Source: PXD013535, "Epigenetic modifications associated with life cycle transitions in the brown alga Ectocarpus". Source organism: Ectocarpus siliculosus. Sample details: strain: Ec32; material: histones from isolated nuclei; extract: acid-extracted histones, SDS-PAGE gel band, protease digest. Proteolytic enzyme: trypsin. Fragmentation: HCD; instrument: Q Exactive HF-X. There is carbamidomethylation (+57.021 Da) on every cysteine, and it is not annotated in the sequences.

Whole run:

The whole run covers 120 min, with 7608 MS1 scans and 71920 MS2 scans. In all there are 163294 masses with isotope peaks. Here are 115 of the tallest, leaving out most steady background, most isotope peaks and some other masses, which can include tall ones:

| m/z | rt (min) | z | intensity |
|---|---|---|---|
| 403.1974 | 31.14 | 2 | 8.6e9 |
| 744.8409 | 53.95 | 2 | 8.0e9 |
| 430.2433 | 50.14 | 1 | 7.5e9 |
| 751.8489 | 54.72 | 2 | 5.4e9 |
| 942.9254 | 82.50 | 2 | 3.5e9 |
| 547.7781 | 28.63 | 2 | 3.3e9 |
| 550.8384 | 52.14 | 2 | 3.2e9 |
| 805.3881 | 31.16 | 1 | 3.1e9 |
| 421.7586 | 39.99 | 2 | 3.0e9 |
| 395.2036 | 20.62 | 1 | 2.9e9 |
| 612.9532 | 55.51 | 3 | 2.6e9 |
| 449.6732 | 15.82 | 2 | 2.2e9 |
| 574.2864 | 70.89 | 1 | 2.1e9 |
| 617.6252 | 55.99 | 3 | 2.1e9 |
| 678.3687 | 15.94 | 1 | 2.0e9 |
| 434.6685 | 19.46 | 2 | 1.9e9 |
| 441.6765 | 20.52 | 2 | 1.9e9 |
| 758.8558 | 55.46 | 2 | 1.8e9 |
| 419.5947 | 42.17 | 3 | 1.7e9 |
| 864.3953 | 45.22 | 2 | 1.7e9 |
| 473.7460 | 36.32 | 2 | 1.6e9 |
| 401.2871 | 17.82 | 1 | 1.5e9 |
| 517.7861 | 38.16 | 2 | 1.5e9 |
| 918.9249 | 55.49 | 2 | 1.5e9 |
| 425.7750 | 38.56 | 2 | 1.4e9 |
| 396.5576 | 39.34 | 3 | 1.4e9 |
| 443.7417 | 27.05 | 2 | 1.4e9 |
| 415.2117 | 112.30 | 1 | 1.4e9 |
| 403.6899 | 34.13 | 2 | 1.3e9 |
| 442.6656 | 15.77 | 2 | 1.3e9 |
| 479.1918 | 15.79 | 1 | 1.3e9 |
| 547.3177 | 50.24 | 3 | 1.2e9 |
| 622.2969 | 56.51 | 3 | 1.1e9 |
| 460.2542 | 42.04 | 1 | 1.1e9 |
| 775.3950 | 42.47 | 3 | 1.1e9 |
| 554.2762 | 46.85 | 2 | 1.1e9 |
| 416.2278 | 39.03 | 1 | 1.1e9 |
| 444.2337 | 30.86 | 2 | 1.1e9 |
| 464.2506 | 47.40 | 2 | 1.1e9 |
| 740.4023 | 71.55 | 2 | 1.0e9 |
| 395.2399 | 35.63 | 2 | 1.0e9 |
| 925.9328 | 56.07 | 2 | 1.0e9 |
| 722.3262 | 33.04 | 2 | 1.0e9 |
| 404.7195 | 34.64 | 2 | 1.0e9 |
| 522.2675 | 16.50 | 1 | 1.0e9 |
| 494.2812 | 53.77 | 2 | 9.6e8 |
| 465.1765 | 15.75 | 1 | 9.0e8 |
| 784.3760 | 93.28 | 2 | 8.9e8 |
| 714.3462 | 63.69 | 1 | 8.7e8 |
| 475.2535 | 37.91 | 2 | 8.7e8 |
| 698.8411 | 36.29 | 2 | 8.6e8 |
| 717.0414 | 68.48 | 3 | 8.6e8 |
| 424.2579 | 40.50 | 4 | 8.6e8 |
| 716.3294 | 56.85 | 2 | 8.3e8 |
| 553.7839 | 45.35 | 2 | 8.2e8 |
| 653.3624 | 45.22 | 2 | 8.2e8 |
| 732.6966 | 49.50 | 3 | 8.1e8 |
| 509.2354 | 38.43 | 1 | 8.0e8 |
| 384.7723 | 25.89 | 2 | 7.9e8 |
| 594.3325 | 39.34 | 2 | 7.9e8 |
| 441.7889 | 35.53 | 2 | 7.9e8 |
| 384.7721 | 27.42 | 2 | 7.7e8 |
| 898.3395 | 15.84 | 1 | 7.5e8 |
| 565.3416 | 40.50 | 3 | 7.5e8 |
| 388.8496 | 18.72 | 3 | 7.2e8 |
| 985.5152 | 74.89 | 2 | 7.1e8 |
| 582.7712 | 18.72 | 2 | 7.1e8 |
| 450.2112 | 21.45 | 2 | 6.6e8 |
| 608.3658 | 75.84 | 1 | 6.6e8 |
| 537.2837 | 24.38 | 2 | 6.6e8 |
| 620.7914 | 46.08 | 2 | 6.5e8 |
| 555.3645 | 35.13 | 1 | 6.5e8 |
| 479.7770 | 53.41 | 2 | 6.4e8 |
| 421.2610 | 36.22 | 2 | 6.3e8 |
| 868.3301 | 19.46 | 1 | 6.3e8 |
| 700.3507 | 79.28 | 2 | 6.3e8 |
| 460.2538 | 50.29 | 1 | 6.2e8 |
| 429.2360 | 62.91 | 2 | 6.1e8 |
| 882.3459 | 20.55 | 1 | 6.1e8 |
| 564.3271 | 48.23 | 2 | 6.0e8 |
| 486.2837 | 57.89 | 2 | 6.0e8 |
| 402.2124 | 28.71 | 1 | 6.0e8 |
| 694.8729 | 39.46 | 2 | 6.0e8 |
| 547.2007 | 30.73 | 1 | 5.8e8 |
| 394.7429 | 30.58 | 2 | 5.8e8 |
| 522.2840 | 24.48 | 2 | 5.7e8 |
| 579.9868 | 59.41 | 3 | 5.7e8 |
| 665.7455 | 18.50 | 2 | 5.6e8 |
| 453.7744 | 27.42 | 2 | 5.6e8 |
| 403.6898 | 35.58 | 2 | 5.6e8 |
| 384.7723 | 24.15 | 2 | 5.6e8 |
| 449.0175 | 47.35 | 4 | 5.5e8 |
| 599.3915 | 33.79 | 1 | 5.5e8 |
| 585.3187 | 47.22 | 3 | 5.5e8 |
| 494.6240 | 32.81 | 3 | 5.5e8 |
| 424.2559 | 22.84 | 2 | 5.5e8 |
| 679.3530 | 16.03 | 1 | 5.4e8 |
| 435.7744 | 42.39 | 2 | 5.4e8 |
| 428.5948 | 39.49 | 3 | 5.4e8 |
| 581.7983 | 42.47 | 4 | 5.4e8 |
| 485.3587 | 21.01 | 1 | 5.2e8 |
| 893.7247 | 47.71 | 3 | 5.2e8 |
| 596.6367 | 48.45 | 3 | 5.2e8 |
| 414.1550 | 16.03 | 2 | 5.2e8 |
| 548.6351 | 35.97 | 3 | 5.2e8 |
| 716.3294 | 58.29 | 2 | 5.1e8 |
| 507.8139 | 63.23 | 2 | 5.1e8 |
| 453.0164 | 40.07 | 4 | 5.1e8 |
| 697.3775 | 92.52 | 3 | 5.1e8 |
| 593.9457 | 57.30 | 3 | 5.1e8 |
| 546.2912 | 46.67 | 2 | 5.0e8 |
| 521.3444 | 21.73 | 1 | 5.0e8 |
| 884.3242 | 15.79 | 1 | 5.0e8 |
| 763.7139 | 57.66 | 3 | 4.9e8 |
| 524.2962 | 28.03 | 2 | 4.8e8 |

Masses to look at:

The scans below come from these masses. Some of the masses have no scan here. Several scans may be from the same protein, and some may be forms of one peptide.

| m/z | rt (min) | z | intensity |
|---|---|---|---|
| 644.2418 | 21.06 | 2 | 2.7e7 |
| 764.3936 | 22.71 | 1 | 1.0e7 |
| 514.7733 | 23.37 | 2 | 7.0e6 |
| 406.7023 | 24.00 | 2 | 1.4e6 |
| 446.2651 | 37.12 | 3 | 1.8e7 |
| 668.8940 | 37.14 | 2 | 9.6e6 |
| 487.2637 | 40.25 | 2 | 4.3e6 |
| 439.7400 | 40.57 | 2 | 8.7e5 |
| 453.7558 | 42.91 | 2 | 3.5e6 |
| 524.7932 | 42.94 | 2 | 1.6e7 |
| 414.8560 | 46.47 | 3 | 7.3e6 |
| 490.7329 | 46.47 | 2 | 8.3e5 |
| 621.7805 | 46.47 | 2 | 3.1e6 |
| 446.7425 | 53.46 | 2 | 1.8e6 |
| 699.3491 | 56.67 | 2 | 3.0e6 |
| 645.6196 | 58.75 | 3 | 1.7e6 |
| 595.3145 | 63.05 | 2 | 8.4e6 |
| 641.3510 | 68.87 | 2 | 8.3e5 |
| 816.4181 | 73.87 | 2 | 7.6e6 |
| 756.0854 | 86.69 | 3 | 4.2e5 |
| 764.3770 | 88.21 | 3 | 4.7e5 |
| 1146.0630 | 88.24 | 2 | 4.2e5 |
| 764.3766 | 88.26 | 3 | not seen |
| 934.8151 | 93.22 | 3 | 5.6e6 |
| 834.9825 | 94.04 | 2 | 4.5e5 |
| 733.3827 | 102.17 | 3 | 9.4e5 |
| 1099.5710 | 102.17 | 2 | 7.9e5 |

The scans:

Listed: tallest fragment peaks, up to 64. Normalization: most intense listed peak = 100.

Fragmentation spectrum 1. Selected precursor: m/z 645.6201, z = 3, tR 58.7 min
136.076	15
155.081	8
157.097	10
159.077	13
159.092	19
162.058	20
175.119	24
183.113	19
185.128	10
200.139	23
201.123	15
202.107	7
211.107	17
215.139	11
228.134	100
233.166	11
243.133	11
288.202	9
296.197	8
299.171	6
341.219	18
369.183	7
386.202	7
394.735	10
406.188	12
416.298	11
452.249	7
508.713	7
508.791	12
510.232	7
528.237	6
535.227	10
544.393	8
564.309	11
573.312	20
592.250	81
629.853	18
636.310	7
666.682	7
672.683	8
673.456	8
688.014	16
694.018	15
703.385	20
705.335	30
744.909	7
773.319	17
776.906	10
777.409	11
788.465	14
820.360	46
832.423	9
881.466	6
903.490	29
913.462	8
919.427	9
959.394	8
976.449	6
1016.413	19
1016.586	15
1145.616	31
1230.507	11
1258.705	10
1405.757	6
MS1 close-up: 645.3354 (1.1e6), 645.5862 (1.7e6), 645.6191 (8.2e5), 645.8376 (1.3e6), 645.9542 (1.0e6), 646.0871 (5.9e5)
Marked peaks: 175.12 is y1+ +R; 406.19 is y3+ +CA; 535.23 is y4+ +E; 592.25 is y5+ +G; 705.34 is y6+ +L; 820.36 is y7+ +D; 919.43 is y8+ +V; 976.45 is y9+ +G; 159.08 is b2+ +SA; 773.32 is b7+; 959.39 is b8+ +W; 1016.41 is b9+ +G; 508.71 is b9++; 1230.51 is b11+ +VD; 159.09 is imm. W
Best hit: SASNHFEWGVDLGECAR [very high, 99%]
Source protein: 6-phosphogluconate dehydrogenase, decarboxylating (Esi_0159_0020, D7FLC9)
Another precursor seems to contribute: LNIASPGTGSQM(+15.99)FIEIDDEKKLR, 4+, precursor 645.34. Ions: 228.13 is b2+; 288.20 is y2+; 341.22 is b3+; 416.30 is y3+; 544.39 is y4+; 788.47 is y6+; 903.49 is y7+; 1145.62 is y9+; 1258.71 is y10+; 1405.76 is y11+

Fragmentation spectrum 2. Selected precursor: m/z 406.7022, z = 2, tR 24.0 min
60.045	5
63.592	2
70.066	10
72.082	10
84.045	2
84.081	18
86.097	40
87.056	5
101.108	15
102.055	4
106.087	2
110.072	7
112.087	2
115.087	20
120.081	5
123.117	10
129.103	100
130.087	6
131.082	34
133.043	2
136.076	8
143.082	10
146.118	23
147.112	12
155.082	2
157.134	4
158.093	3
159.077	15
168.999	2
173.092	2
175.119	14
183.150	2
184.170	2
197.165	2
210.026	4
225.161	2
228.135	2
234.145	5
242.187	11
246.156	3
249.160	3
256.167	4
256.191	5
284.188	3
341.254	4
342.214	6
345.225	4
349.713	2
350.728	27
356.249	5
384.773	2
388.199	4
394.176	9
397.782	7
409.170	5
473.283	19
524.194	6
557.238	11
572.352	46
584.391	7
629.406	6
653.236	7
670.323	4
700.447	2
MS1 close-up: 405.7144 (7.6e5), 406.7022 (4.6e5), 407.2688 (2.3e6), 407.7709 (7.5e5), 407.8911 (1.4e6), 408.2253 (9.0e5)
Marked peaks: 147.11 is y1+ +K; 234.15 is y2+ +S; 394.18 is y3+ +C; 557.24 is y4+ +Y; 670.32 is y5+ +L; 143.08 is b2+ +AA; 256.17 is b3+ +L; 129.10 is y1-H2O+; 130.09 is y1-NH3+; 115.09 is a2+; 60.05 is imm. S; 84.08 is imm. K-NH3; 86.10 is imm. L/I; 101.11 is imm. K; 133.04 is imm. C(cam); 136.08 is imm. Y
Best hit: AALYCSK [very high, 99%]
Source protein: 6-phosphogluconate dehydrogenase, decarboxylating (Esi_0159_0020, D7FLC9)

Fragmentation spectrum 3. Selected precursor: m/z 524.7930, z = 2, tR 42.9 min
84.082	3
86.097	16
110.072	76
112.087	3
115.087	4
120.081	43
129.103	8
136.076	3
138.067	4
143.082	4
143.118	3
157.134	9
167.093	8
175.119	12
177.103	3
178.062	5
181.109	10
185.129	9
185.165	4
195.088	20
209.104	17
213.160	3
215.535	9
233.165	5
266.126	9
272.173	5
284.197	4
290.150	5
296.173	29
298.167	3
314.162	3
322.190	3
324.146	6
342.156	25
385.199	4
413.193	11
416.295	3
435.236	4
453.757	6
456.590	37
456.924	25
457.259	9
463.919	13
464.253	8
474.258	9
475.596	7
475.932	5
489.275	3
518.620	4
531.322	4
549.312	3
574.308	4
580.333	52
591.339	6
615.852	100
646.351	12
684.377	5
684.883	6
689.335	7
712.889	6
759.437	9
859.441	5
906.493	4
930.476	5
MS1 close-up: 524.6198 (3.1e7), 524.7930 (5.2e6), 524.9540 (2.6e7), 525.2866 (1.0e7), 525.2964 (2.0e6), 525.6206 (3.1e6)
Marked peaks: 175.12 is y1+ +R; 416.30 is y3+ +IK; 531.32 is y4+ +D; 646.35 is y5+ +D; 759.44 is y6+ +L; 453.76 is y7++ +F; 489.28 is y8++ +A; 143.08 is b2+ +AA; 290.15 is b3+ +F; 115.09 is a2+; 84.08 is imm. K-NH3; 86.10 is imm. L/I; 112.09 is imm. R-NH3; 120.08 is imm. F
Best hit: AAFLDDIKR [high, 95%]
Source protein: 6-phosphogluconate dehydrogenase, decarboxylating (Esi_0159_0020, D7FLC9)
Another precursor seems to contribute: FGHAIVAGIDRYPR, 3+, precursor 524.62. Ions: 272.17 is y2+; 342.16 is b3+; 413.19 is b4+; 435.24 is y3+; 591.34 is y4+

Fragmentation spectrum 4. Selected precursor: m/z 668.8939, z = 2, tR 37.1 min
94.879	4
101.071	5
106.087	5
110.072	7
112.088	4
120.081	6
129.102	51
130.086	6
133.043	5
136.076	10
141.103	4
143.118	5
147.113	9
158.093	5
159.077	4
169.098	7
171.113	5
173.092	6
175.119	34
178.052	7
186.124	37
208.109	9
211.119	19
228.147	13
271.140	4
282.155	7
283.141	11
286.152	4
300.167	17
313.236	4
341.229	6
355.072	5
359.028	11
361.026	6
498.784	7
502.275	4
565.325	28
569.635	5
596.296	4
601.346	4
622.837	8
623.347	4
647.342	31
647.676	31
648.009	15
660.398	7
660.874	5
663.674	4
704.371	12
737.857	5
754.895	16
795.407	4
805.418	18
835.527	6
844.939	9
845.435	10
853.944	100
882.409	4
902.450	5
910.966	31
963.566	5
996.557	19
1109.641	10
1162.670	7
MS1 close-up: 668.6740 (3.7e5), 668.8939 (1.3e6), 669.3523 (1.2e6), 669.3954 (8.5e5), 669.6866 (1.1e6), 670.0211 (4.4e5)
Marked peaks: 175.12 is y1+ +R; 502.28 is y4+ +QAQ; 601.35 is y5+ +V; 996.56 is y9+; 498.78 is y9++; 1109.64 is y10+ +L; 228.15 is b2+ +AR; 341.23 is b3+ +L; 835.53 is b8+; 963.57 is b9+ +Q; 1162.67 is b11+ +AQ; 158.09 is y1-NH3+; 286.15 is y2-NH3+; 211.12 is b2-NH3+; 313.24 is a3+; 101.07 is imm. Q; 112.09 is imm. R-NH3
Best hit: ARLPANLVQAQR [very high, 99%]
Source protein: 6-phosphogluconate dehydrogenase, decarboxylating (Esi_0159_0020, D7FLC9)

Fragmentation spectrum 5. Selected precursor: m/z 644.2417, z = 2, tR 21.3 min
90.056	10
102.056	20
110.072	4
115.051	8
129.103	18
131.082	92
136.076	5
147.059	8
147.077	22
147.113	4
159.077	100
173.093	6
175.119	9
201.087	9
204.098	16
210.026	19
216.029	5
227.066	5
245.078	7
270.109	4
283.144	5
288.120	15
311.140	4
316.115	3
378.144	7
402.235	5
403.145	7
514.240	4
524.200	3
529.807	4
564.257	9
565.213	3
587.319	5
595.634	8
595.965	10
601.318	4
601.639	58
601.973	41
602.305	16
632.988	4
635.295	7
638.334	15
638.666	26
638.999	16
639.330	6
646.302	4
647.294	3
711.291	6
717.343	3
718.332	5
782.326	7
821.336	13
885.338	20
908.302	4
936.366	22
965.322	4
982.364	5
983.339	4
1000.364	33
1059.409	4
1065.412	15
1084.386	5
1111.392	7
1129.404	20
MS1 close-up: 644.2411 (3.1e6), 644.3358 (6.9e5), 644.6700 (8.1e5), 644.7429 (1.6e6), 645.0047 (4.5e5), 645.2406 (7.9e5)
Marked peaks: none
Best hit: none found

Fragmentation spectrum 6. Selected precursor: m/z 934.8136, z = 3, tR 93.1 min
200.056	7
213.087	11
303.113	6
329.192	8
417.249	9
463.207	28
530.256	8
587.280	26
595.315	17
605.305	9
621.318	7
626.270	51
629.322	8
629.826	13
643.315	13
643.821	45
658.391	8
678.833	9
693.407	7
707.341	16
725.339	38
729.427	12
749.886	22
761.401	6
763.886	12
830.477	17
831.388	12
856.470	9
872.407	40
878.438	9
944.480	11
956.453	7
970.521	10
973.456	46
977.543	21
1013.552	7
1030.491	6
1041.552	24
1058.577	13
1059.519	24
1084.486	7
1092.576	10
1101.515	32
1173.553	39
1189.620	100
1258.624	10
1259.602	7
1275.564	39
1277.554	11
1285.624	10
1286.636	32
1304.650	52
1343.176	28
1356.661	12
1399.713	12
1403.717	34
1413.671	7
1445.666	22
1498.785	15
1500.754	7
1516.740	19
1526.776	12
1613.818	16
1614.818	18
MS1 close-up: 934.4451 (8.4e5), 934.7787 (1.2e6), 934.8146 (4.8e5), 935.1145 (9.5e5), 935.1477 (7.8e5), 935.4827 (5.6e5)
Marked peaks: 417.25 is y3+ +LER; 658.39 is y5+ +QI; 729.43 is y6+ +A; 830.48 is y7+ +T; 977.54 is y8+ +F; 1092.58 is y9+ +D; 1189.62 is y10+ +P; 595.32 is y10++; 1304.65 is y11+ +D; 1403.72 is y12+ +V; 605.31 is b5+; 831.39 is b7+ +PE; 944.48 is b8+ +L; 1059.52 is b9+ +D; 530.26 is b9++; 1173.55 is b10+ +N; 587.28 is b10++; 1286.64 is b11+ +L; 643.82 is b11++; 1399.71 is b12+ +L; 1498.79 is b13+ +V; 749.89 is b13++; 1613.82 is b14+ +D; 213.09 is internal DP; 1614.82 is b14+ M+1
Best hit: AYVRDPELDNLLVDPDFTAQILER [very high, 99%]
Source protein: 6-phosphogluconate dehydrogenase, decarboxylating (Esi_0159_0020, D7FLC9)

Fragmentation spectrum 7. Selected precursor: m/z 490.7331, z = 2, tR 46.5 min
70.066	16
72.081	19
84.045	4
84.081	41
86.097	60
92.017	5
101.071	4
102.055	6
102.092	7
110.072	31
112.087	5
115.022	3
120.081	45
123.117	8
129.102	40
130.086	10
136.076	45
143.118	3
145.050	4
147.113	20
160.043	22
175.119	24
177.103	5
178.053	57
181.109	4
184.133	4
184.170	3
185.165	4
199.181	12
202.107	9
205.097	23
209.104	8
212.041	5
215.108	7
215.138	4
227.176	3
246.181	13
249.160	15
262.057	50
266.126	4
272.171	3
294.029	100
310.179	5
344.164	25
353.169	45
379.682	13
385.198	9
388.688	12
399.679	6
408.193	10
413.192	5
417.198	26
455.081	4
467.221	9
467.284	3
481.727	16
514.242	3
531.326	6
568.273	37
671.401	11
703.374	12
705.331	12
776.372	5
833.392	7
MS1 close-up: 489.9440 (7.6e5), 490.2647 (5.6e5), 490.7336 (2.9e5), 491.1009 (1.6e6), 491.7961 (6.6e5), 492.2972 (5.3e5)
Marked peaks: 175.12 is y1+ +R; 467.22 is y3+ +YE; 568.27 is y4+ +T; 705.33 is y5+ +H; 353.17 is y5++; 776.37 is y6+ +A; 388.69 is y6++; 833.39 is y7+ +G; 417.20 is y7++; 205.10 is b2+ +FG; 413.19 is b4+ +AH; 514.24 is b5+ +T; 344.16 is y5-H2O++; 379.68 is y6-H2O++; 408.19 is y7-H2O++; 177.10 is a2+; 385.20 is a4+; 481.73 is precursor-H2O++; 266.13 is internal GAH; 84.05 is imm. E-H2O; 102.06 is imm. E; 110.07 is imm. H; 112.09 is imm. R-NH3; 120.08 is imm. F; 136.08 is imm. Y
Best hit: FGAHTYER [very high, 99%]
Source protein: 6-phosphogluconate dehydrogenase, decarboxylating (Esi_0159_0020, D7FLC9)

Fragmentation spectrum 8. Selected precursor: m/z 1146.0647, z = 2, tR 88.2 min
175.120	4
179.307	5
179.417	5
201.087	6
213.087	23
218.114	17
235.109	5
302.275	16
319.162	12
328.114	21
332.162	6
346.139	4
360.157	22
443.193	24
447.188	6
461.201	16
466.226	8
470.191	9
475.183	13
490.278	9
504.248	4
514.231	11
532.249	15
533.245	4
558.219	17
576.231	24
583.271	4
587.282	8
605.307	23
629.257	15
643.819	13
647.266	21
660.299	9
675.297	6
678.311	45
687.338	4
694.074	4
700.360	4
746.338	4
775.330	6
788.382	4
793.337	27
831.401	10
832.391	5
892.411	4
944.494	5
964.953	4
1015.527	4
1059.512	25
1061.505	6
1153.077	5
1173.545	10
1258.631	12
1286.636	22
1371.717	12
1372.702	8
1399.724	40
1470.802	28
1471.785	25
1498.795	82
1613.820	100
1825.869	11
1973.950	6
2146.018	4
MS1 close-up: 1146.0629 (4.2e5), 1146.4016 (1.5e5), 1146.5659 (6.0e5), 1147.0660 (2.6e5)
Relative to scan 6, the neutral mass is about 511.30 Da lighter. Recurring here: that scan's b9+, b10+, b10++, b11+, b11++, b12+, b13+ and b14+. Moved by the same mass: scan 6's y8+ to 466.23 (y4+ here), y10+ to 678.31 (y6+ here), y11+ to 793.34 (y7+ here), y12+ to 892.41 (y8+ here).
Marked peaks: 218.11 is y2+ +AQ; 319.16 is y3+ +T; 466.23 is y4+ +F; 678.31 is y6+ +PD; 793.34 is y7+ +D; 892.41 is y8+ +V; 235.11 is b2+ +AY; 490.28 is b4+ +VR; 605.31 is b5+ +D; 831.40 is b7+ +PE; 944.49 is b8+ +L; 1059.51 is b9+ +D; 1173.55 is b10+ +N; 587.28 is b10++; 1286.64 is b11+ +L; 643.82 is b11++; 1399.72 is b12+ +L; 700.36 is b12++; 1498.80 is b13+ +V; 1613.82 is b14+ +D; 201.09 is y2-NH3+; 660.30 is y6-H2O+; 775.33 is y7-H2O+; 1470.80 is a13+; 213.09 is internal DP; 328.11 is internal DPD; 360.16 is internal PDF; 461.20 is internal PDFT; 475.18 is internal DPDF
Best hit: AYVRDPELDNLLVDPDFTAQ [very high, 99%]
Source protein: 6-phosphogluconate dehydrogenase, decarboxylating (Esi_0159_0020, D7FLC9)

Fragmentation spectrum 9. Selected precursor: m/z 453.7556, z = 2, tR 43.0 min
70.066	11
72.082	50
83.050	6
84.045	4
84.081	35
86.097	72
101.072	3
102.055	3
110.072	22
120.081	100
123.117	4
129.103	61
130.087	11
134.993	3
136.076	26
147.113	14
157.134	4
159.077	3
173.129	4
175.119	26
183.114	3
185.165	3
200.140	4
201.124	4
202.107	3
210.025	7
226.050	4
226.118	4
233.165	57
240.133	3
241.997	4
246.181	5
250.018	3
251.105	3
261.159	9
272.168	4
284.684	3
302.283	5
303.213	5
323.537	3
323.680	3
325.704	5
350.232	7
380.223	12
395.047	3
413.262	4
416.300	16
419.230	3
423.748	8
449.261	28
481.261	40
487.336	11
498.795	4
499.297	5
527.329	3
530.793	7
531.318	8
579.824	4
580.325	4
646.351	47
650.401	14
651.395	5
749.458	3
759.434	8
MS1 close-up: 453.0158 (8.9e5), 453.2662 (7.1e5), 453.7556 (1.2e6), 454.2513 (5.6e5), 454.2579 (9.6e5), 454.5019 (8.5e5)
Compared with scan 3, the neutral mass is about 142.07 Da lighter. The two peak together, so the shorter may have broken off the longer in the ion source. Shared peaks include that scan's y1+, y3+, y4+, y5+ and y6+.
Marked peaks: 175.12 is y1+ +R; 303.21 is y2+ +K; 416.30 is y3+ +I; 531.32 is y4+ +D; 646.35 is y5+ +D; 323.68 is y5++; 759.43 is y6+ +L; 380.22 is y6++; 261.16 is b2+ +FL; 233.17 is a2+; 84.08 is imm. K-NH3; 86.10 is imm. L/I; 120.08 is imm. F
Best hit: FLDDIKR [very high, 99%]
Source protein: 6-phosphogluconate dehydrogenase, decarboxylating (Esi_0159_0020, D7FLC9)

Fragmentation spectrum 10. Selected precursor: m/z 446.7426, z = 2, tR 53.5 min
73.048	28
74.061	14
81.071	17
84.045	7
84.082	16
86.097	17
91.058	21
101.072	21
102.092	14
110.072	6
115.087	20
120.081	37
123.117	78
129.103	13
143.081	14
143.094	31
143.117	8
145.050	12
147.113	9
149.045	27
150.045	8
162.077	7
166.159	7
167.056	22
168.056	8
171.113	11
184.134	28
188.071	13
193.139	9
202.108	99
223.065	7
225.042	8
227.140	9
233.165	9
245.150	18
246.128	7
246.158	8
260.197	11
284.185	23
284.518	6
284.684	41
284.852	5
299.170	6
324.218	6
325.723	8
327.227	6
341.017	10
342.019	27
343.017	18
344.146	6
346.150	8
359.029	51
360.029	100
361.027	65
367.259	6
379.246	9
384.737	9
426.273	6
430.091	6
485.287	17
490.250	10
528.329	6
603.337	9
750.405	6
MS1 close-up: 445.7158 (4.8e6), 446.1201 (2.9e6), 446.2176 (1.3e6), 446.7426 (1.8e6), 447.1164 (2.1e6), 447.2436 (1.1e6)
Against scan 3, the neutral mass is about 156.10 Da lighter. Recurring here: that scan's b2+. Shifted by that mass: scan 3's y3+ to 260.20 (y2+ here), y5+ to 490.25 (y4+ here), y6+ to 603.34 (y5+ here).
Marked peaks: 147.11 is y1+ +K; 260.20 is y2+ +I; 490.25 is y4+ +DD; 603.34 is y5+ +L; 750.41 is y6+ +F; 143.08 is b2+ +AA; 129.10 is y1-H2O+; 115.09 is a2+; 84.08 is imm. K-NH3; 86.10 is imm. L/I; 120.08 is imm. F
Best hit: AAFLDDIK [high, 90%]
Source protein: 6-phosphogluconate dehydrogenase, decarboxylating (Esi_0159_0020, D7FLC9)

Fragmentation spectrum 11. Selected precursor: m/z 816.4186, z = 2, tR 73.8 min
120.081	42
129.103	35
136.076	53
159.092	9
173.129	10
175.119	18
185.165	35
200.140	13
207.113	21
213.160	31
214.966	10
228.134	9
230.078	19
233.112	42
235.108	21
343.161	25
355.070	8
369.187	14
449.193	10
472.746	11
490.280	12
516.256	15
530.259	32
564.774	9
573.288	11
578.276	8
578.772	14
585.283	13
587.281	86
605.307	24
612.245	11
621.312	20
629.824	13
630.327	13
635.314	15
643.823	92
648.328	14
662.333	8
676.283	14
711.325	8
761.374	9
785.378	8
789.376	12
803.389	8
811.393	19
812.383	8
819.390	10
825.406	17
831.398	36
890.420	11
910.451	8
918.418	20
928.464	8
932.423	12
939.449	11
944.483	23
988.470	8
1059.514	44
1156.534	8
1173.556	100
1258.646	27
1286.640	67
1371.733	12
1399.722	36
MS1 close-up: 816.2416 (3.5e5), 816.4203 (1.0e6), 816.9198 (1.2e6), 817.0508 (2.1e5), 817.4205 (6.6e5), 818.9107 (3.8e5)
Compared with scan 8, the neutral mass is about 659.29 Da lighter. The peaks in common include that scan's b7+, b8+, b9+, b10+, b10++, b11+, b11++ and b12+. Shifted by that mass: scan 8's y8+ to 233.11 (y2+ here).
Marked peaks: 233.11 is y2+ +VD; 235.11 is b2+ +AY; 490.28 is b4+ +VR; 605.31 is b5+ +D; 831.40 is b7+ +PE; 944.48 is b8+ +L; 472.75 is b8++; 1059.51 is b9+ +D; 530.26 is b9++; 1173.56 is b10+ +N; 587.28 is b10++; 1286.64 is b11+ +L; 643.82 is b11++; 1399.72 is b12+ +L; 1156.53 is b10-NH3+; 578.28 is b10-H2O++; 578.77 is b10-NH3++; 635.31 is b11-NH3++; 207.11 is a2+; 1258.65 is a11+; 1371.73 is a12+; 185.17 is internal LV-CO; 200.14 is internal NL-CO; 213.16 is internal LV; 228.13 is internal NL; 230.08 is internal DN; 343.16 is internal LDN; 369.19 is internal RDP; 136.08 is imm. Y
Best hit: AYVRDPELDNLLVD [very high, 99%]
Source protein: 6-phosphogluconate dehydrogenase, decarboxylating (Esi_0159_0020, D7FLC9)

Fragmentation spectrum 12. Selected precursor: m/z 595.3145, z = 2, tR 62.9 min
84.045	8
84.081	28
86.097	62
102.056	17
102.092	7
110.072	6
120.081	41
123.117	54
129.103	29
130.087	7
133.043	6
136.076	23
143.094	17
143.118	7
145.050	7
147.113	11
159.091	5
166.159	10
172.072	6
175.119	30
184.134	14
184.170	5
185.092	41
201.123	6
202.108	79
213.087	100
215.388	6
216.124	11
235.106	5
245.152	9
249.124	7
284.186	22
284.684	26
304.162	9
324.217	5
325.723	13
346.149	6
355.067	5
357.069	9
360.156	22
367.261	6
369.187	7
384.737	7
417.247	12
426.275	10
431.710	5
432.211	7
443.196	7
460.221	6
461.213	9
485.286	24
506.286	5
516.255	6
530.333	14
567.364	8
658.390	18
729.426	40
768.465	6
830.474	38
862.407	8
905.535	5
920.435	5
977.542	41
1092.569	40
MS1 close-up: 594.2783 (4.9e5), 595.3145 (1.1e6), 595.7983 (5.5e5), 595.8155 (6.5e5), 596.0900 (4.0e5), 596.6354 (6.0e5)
Against scan 6, the neutral mass is about 1612.80 Da lighter. The peaks in common include that scan's y3+, y5+, y6+, y7+, y8+ and y9+.
Marked peaks: 175.12 is y1+ +R; 304.16 is y2+ +E; 417.25 is y3+ +L; 530.33 is y4+ +I; 658.39 is y5+ +Q; 729.43 is y6+ +A; 830.47 is y7+ +T; 977.54 is y8+ +F; 1092.57 is y9+ +D; 213.09 is b2+ +PD; 360.16 is b3+ +F; 443.20 is b4-H2O+; 185.09 is a2+; 249.12 is internal FT; 426.28 is internal AQIL; 84.05 is imm. E-H2O; 86.10 is imm. L/I; 102.06 is imm. E; 120.08 is imm. F
Best hit: PDFTAQILER [very high, 99%]
Source protein: 6-phosphogluconate dehydrogenase, decarboxylating (Esi_0159_0020, D7FLC9)

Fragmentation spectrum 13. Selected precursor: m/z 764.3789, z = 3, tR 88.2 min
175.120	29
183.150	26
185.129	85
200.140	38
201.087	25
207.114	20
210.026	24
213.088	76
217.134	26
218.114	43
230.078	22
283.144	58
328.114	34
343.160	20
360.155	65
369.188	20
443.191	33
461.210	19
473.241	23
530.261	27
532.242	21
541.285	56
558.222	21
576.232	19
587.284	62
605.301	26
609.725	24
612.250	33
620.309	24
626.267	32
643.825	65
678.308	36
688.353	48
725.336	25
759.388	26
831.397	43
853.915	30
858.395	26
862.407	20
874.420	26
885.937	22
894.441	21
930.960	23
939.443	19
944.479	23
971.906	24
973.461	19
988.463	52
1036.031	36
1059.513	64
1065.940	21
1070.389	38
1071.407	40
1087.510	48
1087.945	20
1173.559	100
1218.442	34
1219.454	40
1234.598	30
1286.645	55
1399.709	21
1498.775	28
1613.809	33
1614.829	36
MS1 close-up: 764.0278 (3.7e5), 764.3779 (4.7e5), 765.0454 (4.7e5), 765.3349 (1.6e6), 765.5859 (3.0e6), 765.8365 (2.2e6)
The same neutral mass as scan 8, in a different charge state and at about the same time. Shared peaks include scan 8's b10++, b11+, b11++, b12+, b13+, b14+, y2+ and y6+.
Marked peaks: 218.11 is y2+ +AQ; 678.31 is y6+; 605.30 is b5+; 831.40 is b7+ +PE; 944.48 is b8+ +L; 1059.51 is b9+ +D; 530.26 is b9++; 1173.56 is b10+ +N; 587.28 is b10++; 1286.65 is b11+ +L; 643.83 is b11++; 1399.71 is b12+ +L; 1498.78 is b13+ +V; 1613.81 is b14+ +D; 201.09 is y2-NH3+; 988.46 is y9-NH3+; 207.11 is a2+; 328.11 is internal DPD; 343.16 is internal LDN; 360.16 is internal PDF; 369.19 is internal RDP; 532.24 is internal PDFTA
Best hit: AYVRDPELDNLLVDPDFTAQ [very high, 99%]
Source protein: 6-phosphogluconate dehydrogenase, decarboxylating (Esi_0159_0020, D7FLC9)

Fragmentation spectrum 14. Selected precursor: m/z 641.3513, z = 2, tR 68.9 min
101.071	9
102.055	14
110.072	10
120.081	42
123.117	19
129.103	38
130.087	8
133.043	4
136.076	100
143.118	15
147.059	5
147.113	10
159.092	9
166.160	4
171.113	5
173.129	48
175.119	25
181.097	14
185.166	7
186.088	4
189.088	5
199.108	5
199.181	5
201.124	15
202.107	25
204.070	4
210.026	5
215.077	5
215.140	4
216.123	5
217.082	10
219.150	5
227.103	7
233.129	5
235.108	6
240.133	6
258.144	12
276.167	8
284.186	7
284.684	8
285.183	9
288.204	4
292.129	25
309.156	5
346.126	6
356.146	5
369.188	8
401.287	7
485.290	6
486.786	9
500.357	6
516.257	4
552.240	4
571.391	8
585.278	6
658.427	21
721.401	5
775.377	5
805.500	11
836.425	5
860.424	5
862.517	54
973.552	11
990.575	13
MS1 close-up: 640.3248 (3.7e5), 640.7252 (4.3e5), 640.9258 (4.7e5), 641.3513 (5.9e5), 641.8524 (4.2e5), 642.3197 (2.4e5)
Marked peaks: 175.12 is y1+ +R; 288.20 is y2+ +L; 401.29 is y3+ +L; 500.36 is y4+ +V; 571.39 is y5+ +A; 658.43 is y6+ +S; 805.50 is y7+ +F; 862.52 is y8+ +G; 990.58 is y9+ +Q; 292.13 is b3+ +GAY; 973.55 is y9-NH3+; 486.79 is y9-H2O++; 101.07 is a2+; 143.12 is internal AV-CO; 171.11 is internal AV; 186.09 is internal QG; 235.11 is internal AY; 240.13 is internal SAV-H2O; 258.14 is internal SAV; 120.08 is imm. F; 136.08 is imm. Y
Best hit: GAYQGFSAVLLR [very high, 99%]
Source protein: Carnitine/acylcarnitine carrier protein (Esi_0126_0043, D8LDU1)

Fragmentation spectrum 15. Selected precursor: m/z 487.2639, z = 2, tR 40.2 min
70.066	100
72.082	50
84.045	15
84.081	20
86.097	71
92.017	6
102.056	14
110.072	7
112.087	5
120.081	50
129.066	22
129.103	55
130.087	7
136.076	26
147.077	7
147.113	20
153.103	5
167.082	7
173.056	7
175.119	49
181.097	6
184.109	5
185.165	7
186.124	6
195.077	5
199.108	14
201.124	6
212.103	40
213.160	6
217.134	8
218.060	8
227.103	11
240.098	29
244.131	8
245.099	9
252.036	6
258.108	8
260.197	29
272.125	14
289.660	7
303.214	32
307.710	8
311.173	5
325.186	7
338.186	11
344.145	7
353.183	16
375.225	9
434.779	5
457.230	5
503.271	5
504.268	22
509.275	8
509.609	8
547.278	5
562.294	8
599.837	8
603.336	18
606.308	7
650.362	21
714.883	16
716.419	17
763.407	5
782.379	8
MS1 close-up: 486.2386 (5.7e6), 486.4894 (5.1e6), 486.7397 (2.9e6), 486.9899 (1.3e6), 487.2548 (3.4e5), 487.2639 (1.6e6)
Marked peaks: 147.11 is y1+ +K; 260.20 is y2+ +I; 375.23 is y3+ +D; 504.27 is y4+ +E; 603.34 is y5+ +V; 716.42 is y6+ +L; 258.11 is b2+ +EQ; 129.10 is y1-H2O+; 130.09 is y1-NH3+; 240.10 is b2-H2O+; 353.18 is b3-H2O+; 102.06 is a1+; 344.15 is internal VED; 457.23 is internal LVED; 72.08 is imm. V; 84.05 is imm. E-H2O; 84.08 is imm. K-NH3; 86.10 is imm. L/I
Best hit: EQLVEDIK [very high, 99%]
Source protein: 6-phosphogluconate dehydrogenase, decarboxylating (Esi_0159_0020, D7FLC9)

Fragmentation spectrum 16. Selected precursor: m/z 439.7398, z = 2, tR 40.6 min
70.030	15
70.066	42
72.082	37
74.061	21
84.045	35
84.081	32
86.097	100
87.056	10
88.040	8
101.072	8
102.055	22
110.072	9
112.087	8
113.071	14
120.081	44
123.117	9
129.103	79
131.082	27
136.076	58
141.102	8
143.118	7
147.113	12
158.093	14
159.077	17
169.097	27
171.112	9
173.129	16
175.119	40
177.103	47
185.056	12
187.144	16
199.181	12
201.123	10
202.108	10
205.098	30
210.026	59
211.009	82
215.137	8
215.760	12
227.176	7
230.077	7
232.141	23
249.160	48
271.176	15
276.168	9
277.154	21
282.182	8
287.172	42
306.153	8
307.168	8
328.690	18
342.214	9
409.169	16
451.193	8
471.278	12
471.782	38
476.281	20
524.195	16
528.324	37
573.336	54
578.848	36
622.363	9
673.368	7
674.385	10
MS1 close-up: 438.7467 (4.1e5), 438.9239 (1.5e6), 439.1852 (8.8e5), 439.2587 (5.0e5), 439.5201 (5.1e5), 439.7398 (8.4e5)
Marked peaks: 175.12 is y1+ +R; 276.17 is y2+ +T; 476.28 is y4+ +SI; 573.34 is y5+ +P; 287.17 is y5++; 674.39 is y6+ +T; 205.10 is b2+ +GF; 158.09 is y1-NH3+; 328.69 is y6-H2O++; 177.10 is a2+; 70.07 is imm. P; 74.06 is imm. T; 86.10 is imm. L/I; 112.09 is imm. R-NH3; 120.08 is imm. F
Best hit: GFTPSITR [very high, 98%]
Source protein: Carnitine/acylcarnitine carrier protein (Esi_0126_0043, D8LDU1)

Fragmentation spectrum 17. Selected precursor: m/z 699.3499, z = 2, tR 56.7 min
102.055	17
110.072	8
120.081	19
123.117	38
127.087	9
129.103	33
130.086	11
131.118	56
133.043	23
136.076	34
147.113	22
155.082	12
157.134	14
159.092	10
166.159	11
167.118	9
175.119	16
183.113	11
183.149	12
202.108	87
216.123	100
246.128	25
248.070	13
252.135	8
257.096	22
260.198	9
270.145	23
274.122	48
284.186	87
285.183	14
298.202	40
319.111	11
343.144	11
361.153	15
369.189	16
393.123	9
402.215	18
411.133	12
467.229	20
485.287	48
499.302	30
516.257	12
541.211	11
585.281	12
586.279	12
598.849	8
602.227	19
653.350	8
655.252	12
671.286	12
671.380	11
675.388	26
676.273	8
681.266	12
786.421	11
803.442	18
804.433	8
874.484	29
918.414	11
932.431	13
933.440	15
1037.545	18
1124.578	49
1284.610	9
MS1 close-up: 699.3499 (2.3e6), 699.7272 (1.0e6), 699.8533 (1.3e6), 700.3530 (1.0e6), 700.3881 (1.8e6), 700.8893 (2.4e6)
Marked peaks: 147.11 is y1+ +K; 260.20 is y2+ +I; 675.39 is y6+; 803.44 is y7+ +Q; 874.48 is y8+ +A; 1037.55 is y9+ +Y; 1124.58 is y10+ +S; 1284.61 is y11+ +C; 274.12 is b2+ +IC; 361.15 is b3+ +S; 129.10 is y1-H2O+; 130.09 is y1-NH3+; 786.42 is y7-NH3+; 343.14 is b3-H2O+; 246.13 is a2+; 393.12 is internal CSY-H2O; 411.13 is internal CSY; 133.04 is imm. C(cam); 136.08 is imm. Y
Best hit: ICSYAQGMNLIK [very high, 99%]
Source protein: 6-phosphogluconate dehydrogenase, decarboxylating (Esi_0159_0020, D7FLC9)

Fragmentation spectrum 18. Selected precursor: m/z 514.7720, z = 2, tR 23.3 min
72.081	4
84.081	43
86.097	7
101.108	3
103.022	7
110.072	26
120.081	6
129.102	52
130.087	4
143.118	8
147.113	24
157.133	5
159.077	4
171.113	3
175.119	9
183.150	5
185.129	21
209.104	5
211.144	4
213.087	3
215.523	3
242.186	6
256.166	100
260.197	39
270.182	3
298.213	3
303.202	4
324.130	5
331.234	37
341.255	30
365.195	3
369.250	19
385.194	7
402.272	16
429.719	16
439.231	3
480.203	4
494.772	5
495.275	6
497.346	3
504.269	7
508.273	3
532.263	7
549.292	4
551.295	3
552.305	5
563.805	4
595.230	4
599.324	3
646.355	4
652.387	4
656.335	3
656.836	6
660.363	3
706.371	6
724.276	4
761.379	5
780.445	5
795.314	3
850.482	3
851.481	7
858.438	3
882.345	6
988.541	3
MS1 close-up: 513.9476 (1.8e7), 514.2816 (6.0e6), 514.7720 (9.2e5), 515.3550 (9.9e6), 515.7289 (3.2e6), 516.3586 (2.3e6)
Marked peaks: none
Best hit: unidentified

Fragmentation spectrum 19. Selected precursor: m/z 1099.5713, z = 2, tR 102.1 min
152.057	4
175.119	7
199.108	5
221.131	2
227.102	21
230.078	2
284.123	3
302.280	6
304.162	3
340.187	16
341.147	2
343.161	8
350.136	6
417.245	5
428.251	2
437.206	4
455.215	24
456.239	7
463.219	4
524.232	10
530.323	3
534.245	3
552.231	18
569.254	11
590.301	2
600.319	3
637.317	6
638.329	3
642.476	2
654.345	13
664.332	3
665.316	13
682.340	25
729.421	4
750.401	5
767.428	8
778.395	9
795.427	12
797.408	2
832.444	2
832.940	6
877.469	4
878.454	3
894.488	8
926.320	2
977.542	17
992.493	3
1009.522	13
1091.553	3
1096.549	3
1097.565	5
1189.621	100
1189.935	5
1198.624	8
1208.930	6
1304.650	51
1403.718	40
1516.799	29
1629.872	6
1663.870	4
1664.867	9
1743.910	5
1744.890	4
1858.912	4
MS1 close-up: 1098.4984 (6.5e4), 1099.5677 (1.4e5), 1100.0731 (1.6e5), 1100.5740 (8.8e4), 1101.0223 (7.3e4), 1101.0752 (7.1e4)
Relative to scan 6, the neutral mass is about 604.29 Da lighter. Shared peaks include scan 6's y3+, y6+, y8+, y10+, y11+ and y12+. Moved by the same mass: scan 6's b7+ to 227.10 (b2+ here), b8+ to 340.19 (b3+ here), b10+ to 569.25 (b5+ here), b11+ to 682.34 (b6+ here), b12+ to 795.43 (b7+ here).
Marked peaks: 175.12 is y1+ +R; 304.16 is y2+ +E; 417.25 is y3+ +L; 530.32 is y4+ +I; 729.42 is y6+ +AQ; 977.54 is y8+ +FT; 1189.62 is y10+ +PD; 1304.65 is y11+ +D; 1403.72 is y12+ +V; 1516.80 is y13+ +L; 1629.87 is y14+ +L; 1743.91 is y15+ +N; 227.10 is b2+ +PE; 340.19 is b3+ +L; 455.22 is b4+ +D; 569.25 is b5+ +N; 682.34 is b6+ +L; 795.43 is b7+ +L; 894.49 is b8+ +V; 1009.52 is b9+ +D; 750.40 is y13-NH3++; 437.21 is b4-H2O+; 552.23 is b5-NH3+; 664.33 is b6-H2O+; 665.32 is b6-NH3+; 778.40 is b7-NH3+; 877.47 is b8-NH3+; 992.49 is b9-NH3+; 199.11 is a2+; 654.35 is a6+; 767.43 is a7+; 230.08 is internal DN; 343.16 is internal LDN
Best hit: PELDNLLVDPDFTAQILER [very high, 99%]
Source protein: 6-phosphogluconate dehydrogenase, decarboxylating (Esi_0159_0020, D7FLC9)

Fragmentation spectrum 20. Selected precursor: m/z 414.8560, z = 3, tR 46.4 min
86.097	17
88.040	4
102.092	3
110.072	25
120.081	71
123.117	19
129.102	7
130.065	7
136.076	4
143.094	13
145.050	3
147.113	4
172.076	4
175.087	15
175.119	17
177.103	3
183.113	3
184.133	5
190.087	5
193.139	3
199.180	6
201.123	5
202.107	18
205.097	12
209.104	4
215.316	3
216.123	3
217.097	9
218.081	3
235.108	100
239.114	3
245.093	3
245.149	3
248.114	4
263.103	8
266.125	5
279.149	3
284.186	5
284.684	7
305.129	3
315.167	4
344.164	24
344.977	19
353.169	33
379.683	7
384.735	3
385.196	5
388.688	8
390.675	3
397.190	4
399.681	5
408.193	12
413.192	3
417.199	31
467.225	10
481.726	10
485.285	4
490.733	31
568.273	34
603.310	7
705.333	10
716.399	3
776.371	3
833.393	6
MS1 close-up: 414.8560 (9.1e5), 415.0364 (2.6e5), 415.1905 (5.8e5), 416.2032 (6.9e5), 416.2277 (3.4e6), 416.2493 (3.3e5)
Against scan 7, this peptide measures about 262.09 Da heavier. The two peak together, so the shorter may have broken off the longer in the ion source. Shared peaks include scan 7's y3+, y4+, y5+, y5++, y6+, y6++, y7+ and y7++.
Marked peaks: 175.12 is y1+ +R; 467.23 is y3+ +YE; 568.27 is y4+ +T; 705.33 is y5+ +H; 353.17 is y5++; 776.37 is y6+ +A; 388.69 is y6++; 833.39 is y7+ +G; 417.20 is y7++; 490.73 is y8++ +F; 263.10 is b2+ +DF; 344.16 is y5-H2O++; 379.68 is y6-H2O++; 408.19 is y7-H2O++; 481.73 is y8-H2O++; 245.09 is b2-H2O+; 88.04 is a1+; 235.11 is a2+; 177.10 is internal FG-CO; 205.10 is internal FG; 209.10 is internal AH; 239.11 is internal HT; 266.13 is internal GAH; 413.19 is internal FGAH; 110.07 is imm. H; 120.08 is imm. F; 136.08 is imm. Y
Best hit: DFFGAHTYER [very high, 99%]
Source protein: 6-phosphogluconate dehydrogenase, decarboxylating (Esi_0159_0020, D7FLC9)

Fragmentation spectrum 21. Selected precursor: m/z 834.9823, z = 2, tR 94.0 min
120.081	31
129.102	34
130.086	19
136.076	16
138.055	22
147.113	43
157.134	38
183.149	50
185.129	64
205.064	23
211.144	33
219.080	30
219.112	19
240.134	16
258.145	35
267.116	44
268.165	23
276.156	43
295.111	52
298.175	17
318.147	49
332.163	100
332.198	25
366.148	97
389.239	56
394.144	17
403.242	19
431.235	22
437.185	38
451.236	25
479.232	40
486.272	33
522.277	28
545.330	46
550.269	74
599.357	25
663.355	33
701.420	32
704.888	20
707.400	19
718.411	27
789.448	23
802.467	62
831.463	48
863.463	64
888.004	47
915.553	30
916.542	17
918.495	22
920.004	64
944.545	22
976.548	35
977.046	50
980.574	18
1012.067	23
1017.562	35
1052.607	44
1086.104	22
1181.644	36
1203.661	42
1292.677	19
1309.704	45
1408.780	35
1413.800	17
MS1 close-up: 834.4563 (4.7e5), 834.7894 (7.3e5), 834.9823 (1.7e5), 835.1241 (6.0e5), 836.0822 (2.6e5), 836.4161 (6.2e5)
Marked peaks: 147.11 is y1+ +K; 718.41 is y6+; 789.45 is y7+ +A; 918.50 is y8+ +E; 1017.56 is y9+ +V; 1203.66 is y11+ +SV; 1413.80 is y13+ +PI; 707.40 is y13++; 129.10 is y1-H2O+; 130.09 is y1-NH3+; 451.24 is y8-NH3++; 120.08 is imm. F
Best hit: AAIPISVVEAPVDLFK [high, 90%]
Source protein: Carnitine/acylcarnitine carrier protein (Esi_0126_0043, D8LDU1)

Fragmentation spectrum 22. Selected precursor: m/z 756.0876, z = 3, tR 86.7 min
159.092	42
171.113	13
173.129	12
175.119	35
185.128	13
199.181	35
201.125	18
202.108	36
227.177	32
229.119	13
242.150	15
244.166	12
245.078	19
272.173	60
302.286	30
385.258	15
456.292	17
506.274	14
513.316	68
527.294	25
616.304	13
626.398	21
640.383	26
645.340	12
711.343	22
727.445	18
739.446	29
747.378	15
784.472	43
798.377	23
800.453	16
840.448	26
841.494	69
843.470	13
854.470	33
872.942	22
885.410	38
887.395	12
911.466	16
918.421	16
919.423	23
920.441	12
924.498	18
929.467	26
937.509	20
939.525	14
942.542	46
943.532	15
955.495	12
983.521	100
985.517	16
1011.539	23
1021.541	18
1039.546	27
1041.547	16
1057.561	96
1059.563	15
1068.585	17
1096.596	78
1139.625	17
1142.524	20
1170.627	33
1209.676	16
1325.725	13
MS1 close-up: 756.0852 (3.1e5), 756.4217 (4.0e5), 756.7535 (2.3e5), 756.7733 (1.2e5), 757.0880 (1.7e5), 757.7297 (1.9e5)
Marked peaks: 175.12 is y1+ +R; 272.17 is y2+ +P; 385.26 is y3+ +L; 456.29 is y4+ +A; 513.32 is y5+ +G; 626.40 is y6+ +L; 727.45 is y7+ +T; 784.47 is y8+ +G; 841.49 is y9+ +G; 942.54 is y10+ +T; 1057.56 is y11+ +D; 1170.63 is y12+ +I; 527.29 is b5+; 640.38 is b6+ +I; 739.45 is b7+ +V; 854.47 is b8+ +D; 983.52 is b9+ +E; 1096.60 is b10+ +L; 1209.68 is b11+ +I; 1039.55 is y11-H2O+; 171.11 is internal LG; 185.13 is internal AL; 199.18 is internal LI-CO; 201.13 is internal ID-CO; 227.18 is internal LI; 229.12 is internal ID; 242.15 is internal LGA; 245.08 is internal DE
Best hit: GRDVVIVDELIDTGGTLGALPR [very high, 99%]
Source protein: ribose-phosphate diphosphokinase (Esi_0320_0040, D7FX99)

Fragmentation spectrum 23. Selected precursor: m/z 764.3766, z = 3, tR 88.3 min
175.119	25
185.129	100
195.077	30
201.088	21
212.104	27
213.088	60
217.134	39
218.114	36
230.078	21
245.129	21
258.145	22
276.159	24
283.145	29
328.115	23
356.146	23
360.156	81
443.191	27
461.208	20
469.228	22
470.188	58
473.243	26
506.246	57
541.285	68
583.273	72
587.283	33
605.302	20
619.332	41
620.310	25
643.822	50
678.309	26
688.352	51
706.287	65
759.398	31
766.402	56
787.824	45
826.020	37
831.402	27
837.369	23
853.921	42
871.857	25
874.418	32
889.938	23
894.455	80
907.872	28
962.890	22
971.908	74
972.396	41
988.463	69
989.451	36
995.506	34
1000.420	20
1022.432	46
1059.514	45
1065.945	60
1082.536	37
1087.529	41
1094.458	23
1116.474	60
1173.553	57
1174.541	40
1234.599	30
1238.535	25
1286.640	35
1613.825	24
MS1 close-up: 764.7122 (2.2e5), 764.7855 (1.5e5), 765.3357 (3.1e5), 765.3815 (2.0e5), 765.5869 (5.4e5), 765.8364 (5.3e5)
Same neutral mass as scan 8, at another charge and at about the same time. The peaks in common include scan 8's b9+, b10+, b10++, b11+, b11++, b14+, y2+ and y6+.
Marked peaks: 218.11 is y2+ +AQ; 678.31 is y6+; 605.30 is b5+; 831.40 is b7+ +PE; 1059.51 is b9+ +LD; 1173.55 is b10+ +N; 587.28 is b10++; 1286.64 is b11+ +L; 643.82 is b11++; 1613.83 is b14+ +LVD; 201.09 is y2-NH3+; 988.46 is y9-NH3+
Best hit: AYVRDPELDNLLVDPDFTAQ [high, 90%]
Source protein: 6-phosphogluconate dehydrogenase, decarboxylating (Esi_0159_0020, D7FLC9)

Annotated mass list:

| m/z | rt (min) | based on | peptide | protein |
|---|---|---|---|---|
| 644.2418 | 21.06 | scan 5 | not assigned | - |
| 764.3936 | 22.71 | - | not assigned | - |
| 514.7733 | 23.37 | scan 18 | not assigned | - |
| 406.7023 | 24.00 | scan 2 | AALYCSK | 6-phosphogluconate dehydrogenase, decarboxylating (D7FLC9) |
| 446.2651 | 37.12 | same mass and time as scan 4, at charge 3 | ARLPANLVQAQR | 6-phosphogluconate dehydrogenase, decarboxylating (D7FLC9) |
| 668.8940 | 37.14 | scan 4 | ARLPANLVQAQR | 6-phosphogluconate dehydrogenase, decarboxylating (D7FLC9) |
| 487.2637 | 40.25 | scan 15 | EQLVEDIK | 6-phosphogluconate dehydrogenase, decarboxylating (D7FLC9) |
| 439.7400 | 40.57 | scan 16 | GFTPSITR | Carnitine/acylcarnitine carrier protein (D8LDU1) |
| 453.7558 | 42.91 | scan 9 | FLDDIKR | 6-phosphogluconate dehydrogenase, decarboxylating (D7FLC9) |
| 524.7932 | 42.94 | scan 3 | AAFLDDIKR | 6-phosphogluconate dehydrogenase, decarboxylating (D7FLC9) |
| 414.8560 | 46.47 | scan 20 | DFFGAHTYER | 6-phosphogluconate dehydrogenase, decarboxylating (D7FLC9) |
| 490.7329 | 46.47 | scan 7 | FGAHTYER | 6-phosphogluconate dehydrogenase, decarboxylating (D7FLC9) |
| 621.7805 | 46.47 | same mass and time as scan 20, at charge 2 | DFFGAHTYER | 6-phosphogluconate dehydrogenase, decarboxylating (D7FLC9) |
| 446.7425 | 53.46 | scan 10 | AAFLDDIK | 6-phosphogluconate dehydrogenase, decarboxylating (D7FLC9) |
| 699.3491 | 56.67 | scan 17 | ICSYAQGMNLIK | 6-phosphogluconate dehydrogenase, decarboxylating (D7FLC9) |
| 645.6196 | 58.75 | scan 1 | SASNHFEWGVDLGECAR | 6-phosphogluconate dehydrogenase, decarboxylating (D7FLC9) |
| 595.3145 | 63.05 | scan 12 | PDFTAQILER | 6-phosphogluconate dehydrogenase, decarboxylating (D7FLC9) |
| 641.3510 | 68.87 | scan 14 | GAYQGFSAVLLR | Carnitine/acylcarnitine carrier protein (D8LDU1) |
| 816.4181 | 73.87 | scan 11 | AYVRDPELDNLLVD | 6-phosphogluconate dehydrogenase, decarboxylating (D7FLC9) |
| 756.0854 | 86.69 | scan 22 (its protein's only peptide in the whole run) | GRDVVIVDELIDTGGTLGALPR | ribose-phosphate diphosphokinase (D7FX99) (rests on one peptide) |
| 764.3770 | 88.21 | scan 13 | AYVRDPELDNLLVDPDFTAQ | 6-phosphogluconate dehydrogenase, decarboxylating (D7FLC9) |
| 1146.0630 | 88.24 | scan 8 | AYVRDPELDNLLVDPDFTAQ | 6-phosphogluconate dehydrogenase, decarboxylating (D7FLC9) |
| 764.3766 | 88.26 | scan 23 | AYVRDPELDNLLVDPDFTAQ | 6-phosphogluconate dehydrogenase, decarboxylating (D7FLC9) |
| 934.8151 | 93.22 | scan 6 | AYVRDPELDNLLVDPDFTAQILER | 6-phosphogluconate dehydrogenase, decarboxylating (D7FLC9) |
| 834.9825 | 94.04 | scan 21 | AAIPISVVEAPVDLFK | Carnitine/acylcarnitine carrier protein (D8LDU1) |
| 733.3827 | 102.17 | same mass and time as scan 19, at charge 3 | PELDNLLVDPDFTAQILER | 6-phosphogluconate dehydrogenase, decarboxylating (D7FLC9) |
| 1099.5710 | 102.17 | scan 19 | PELDNLLVDPDFTAQILER | 6-phosphogluconate dehydrogenase, decarboxylating (D7FLC9) |

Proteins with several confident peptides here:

- Scans 1, 2, 3, 4, 6, 7, 8, 9, 10, 11, 12, 13, 15, 17, 19, 20 and 23: 15 peptides of 6-phosphogluconate dehydrogenase, decarboxylating (Esi_0159_0020, D7FLC9). These scans cover residues 327-370, 380-412 and 446-467 of its 496 residues.
- Scans 14, 16 and 21: 3 peptides of Carnitine/acylcarnitine carrier protein (Esi_0126_0043, D8LDU1). These scans cover residues 114-129, 159-170 and 259-266 of its 286 residues.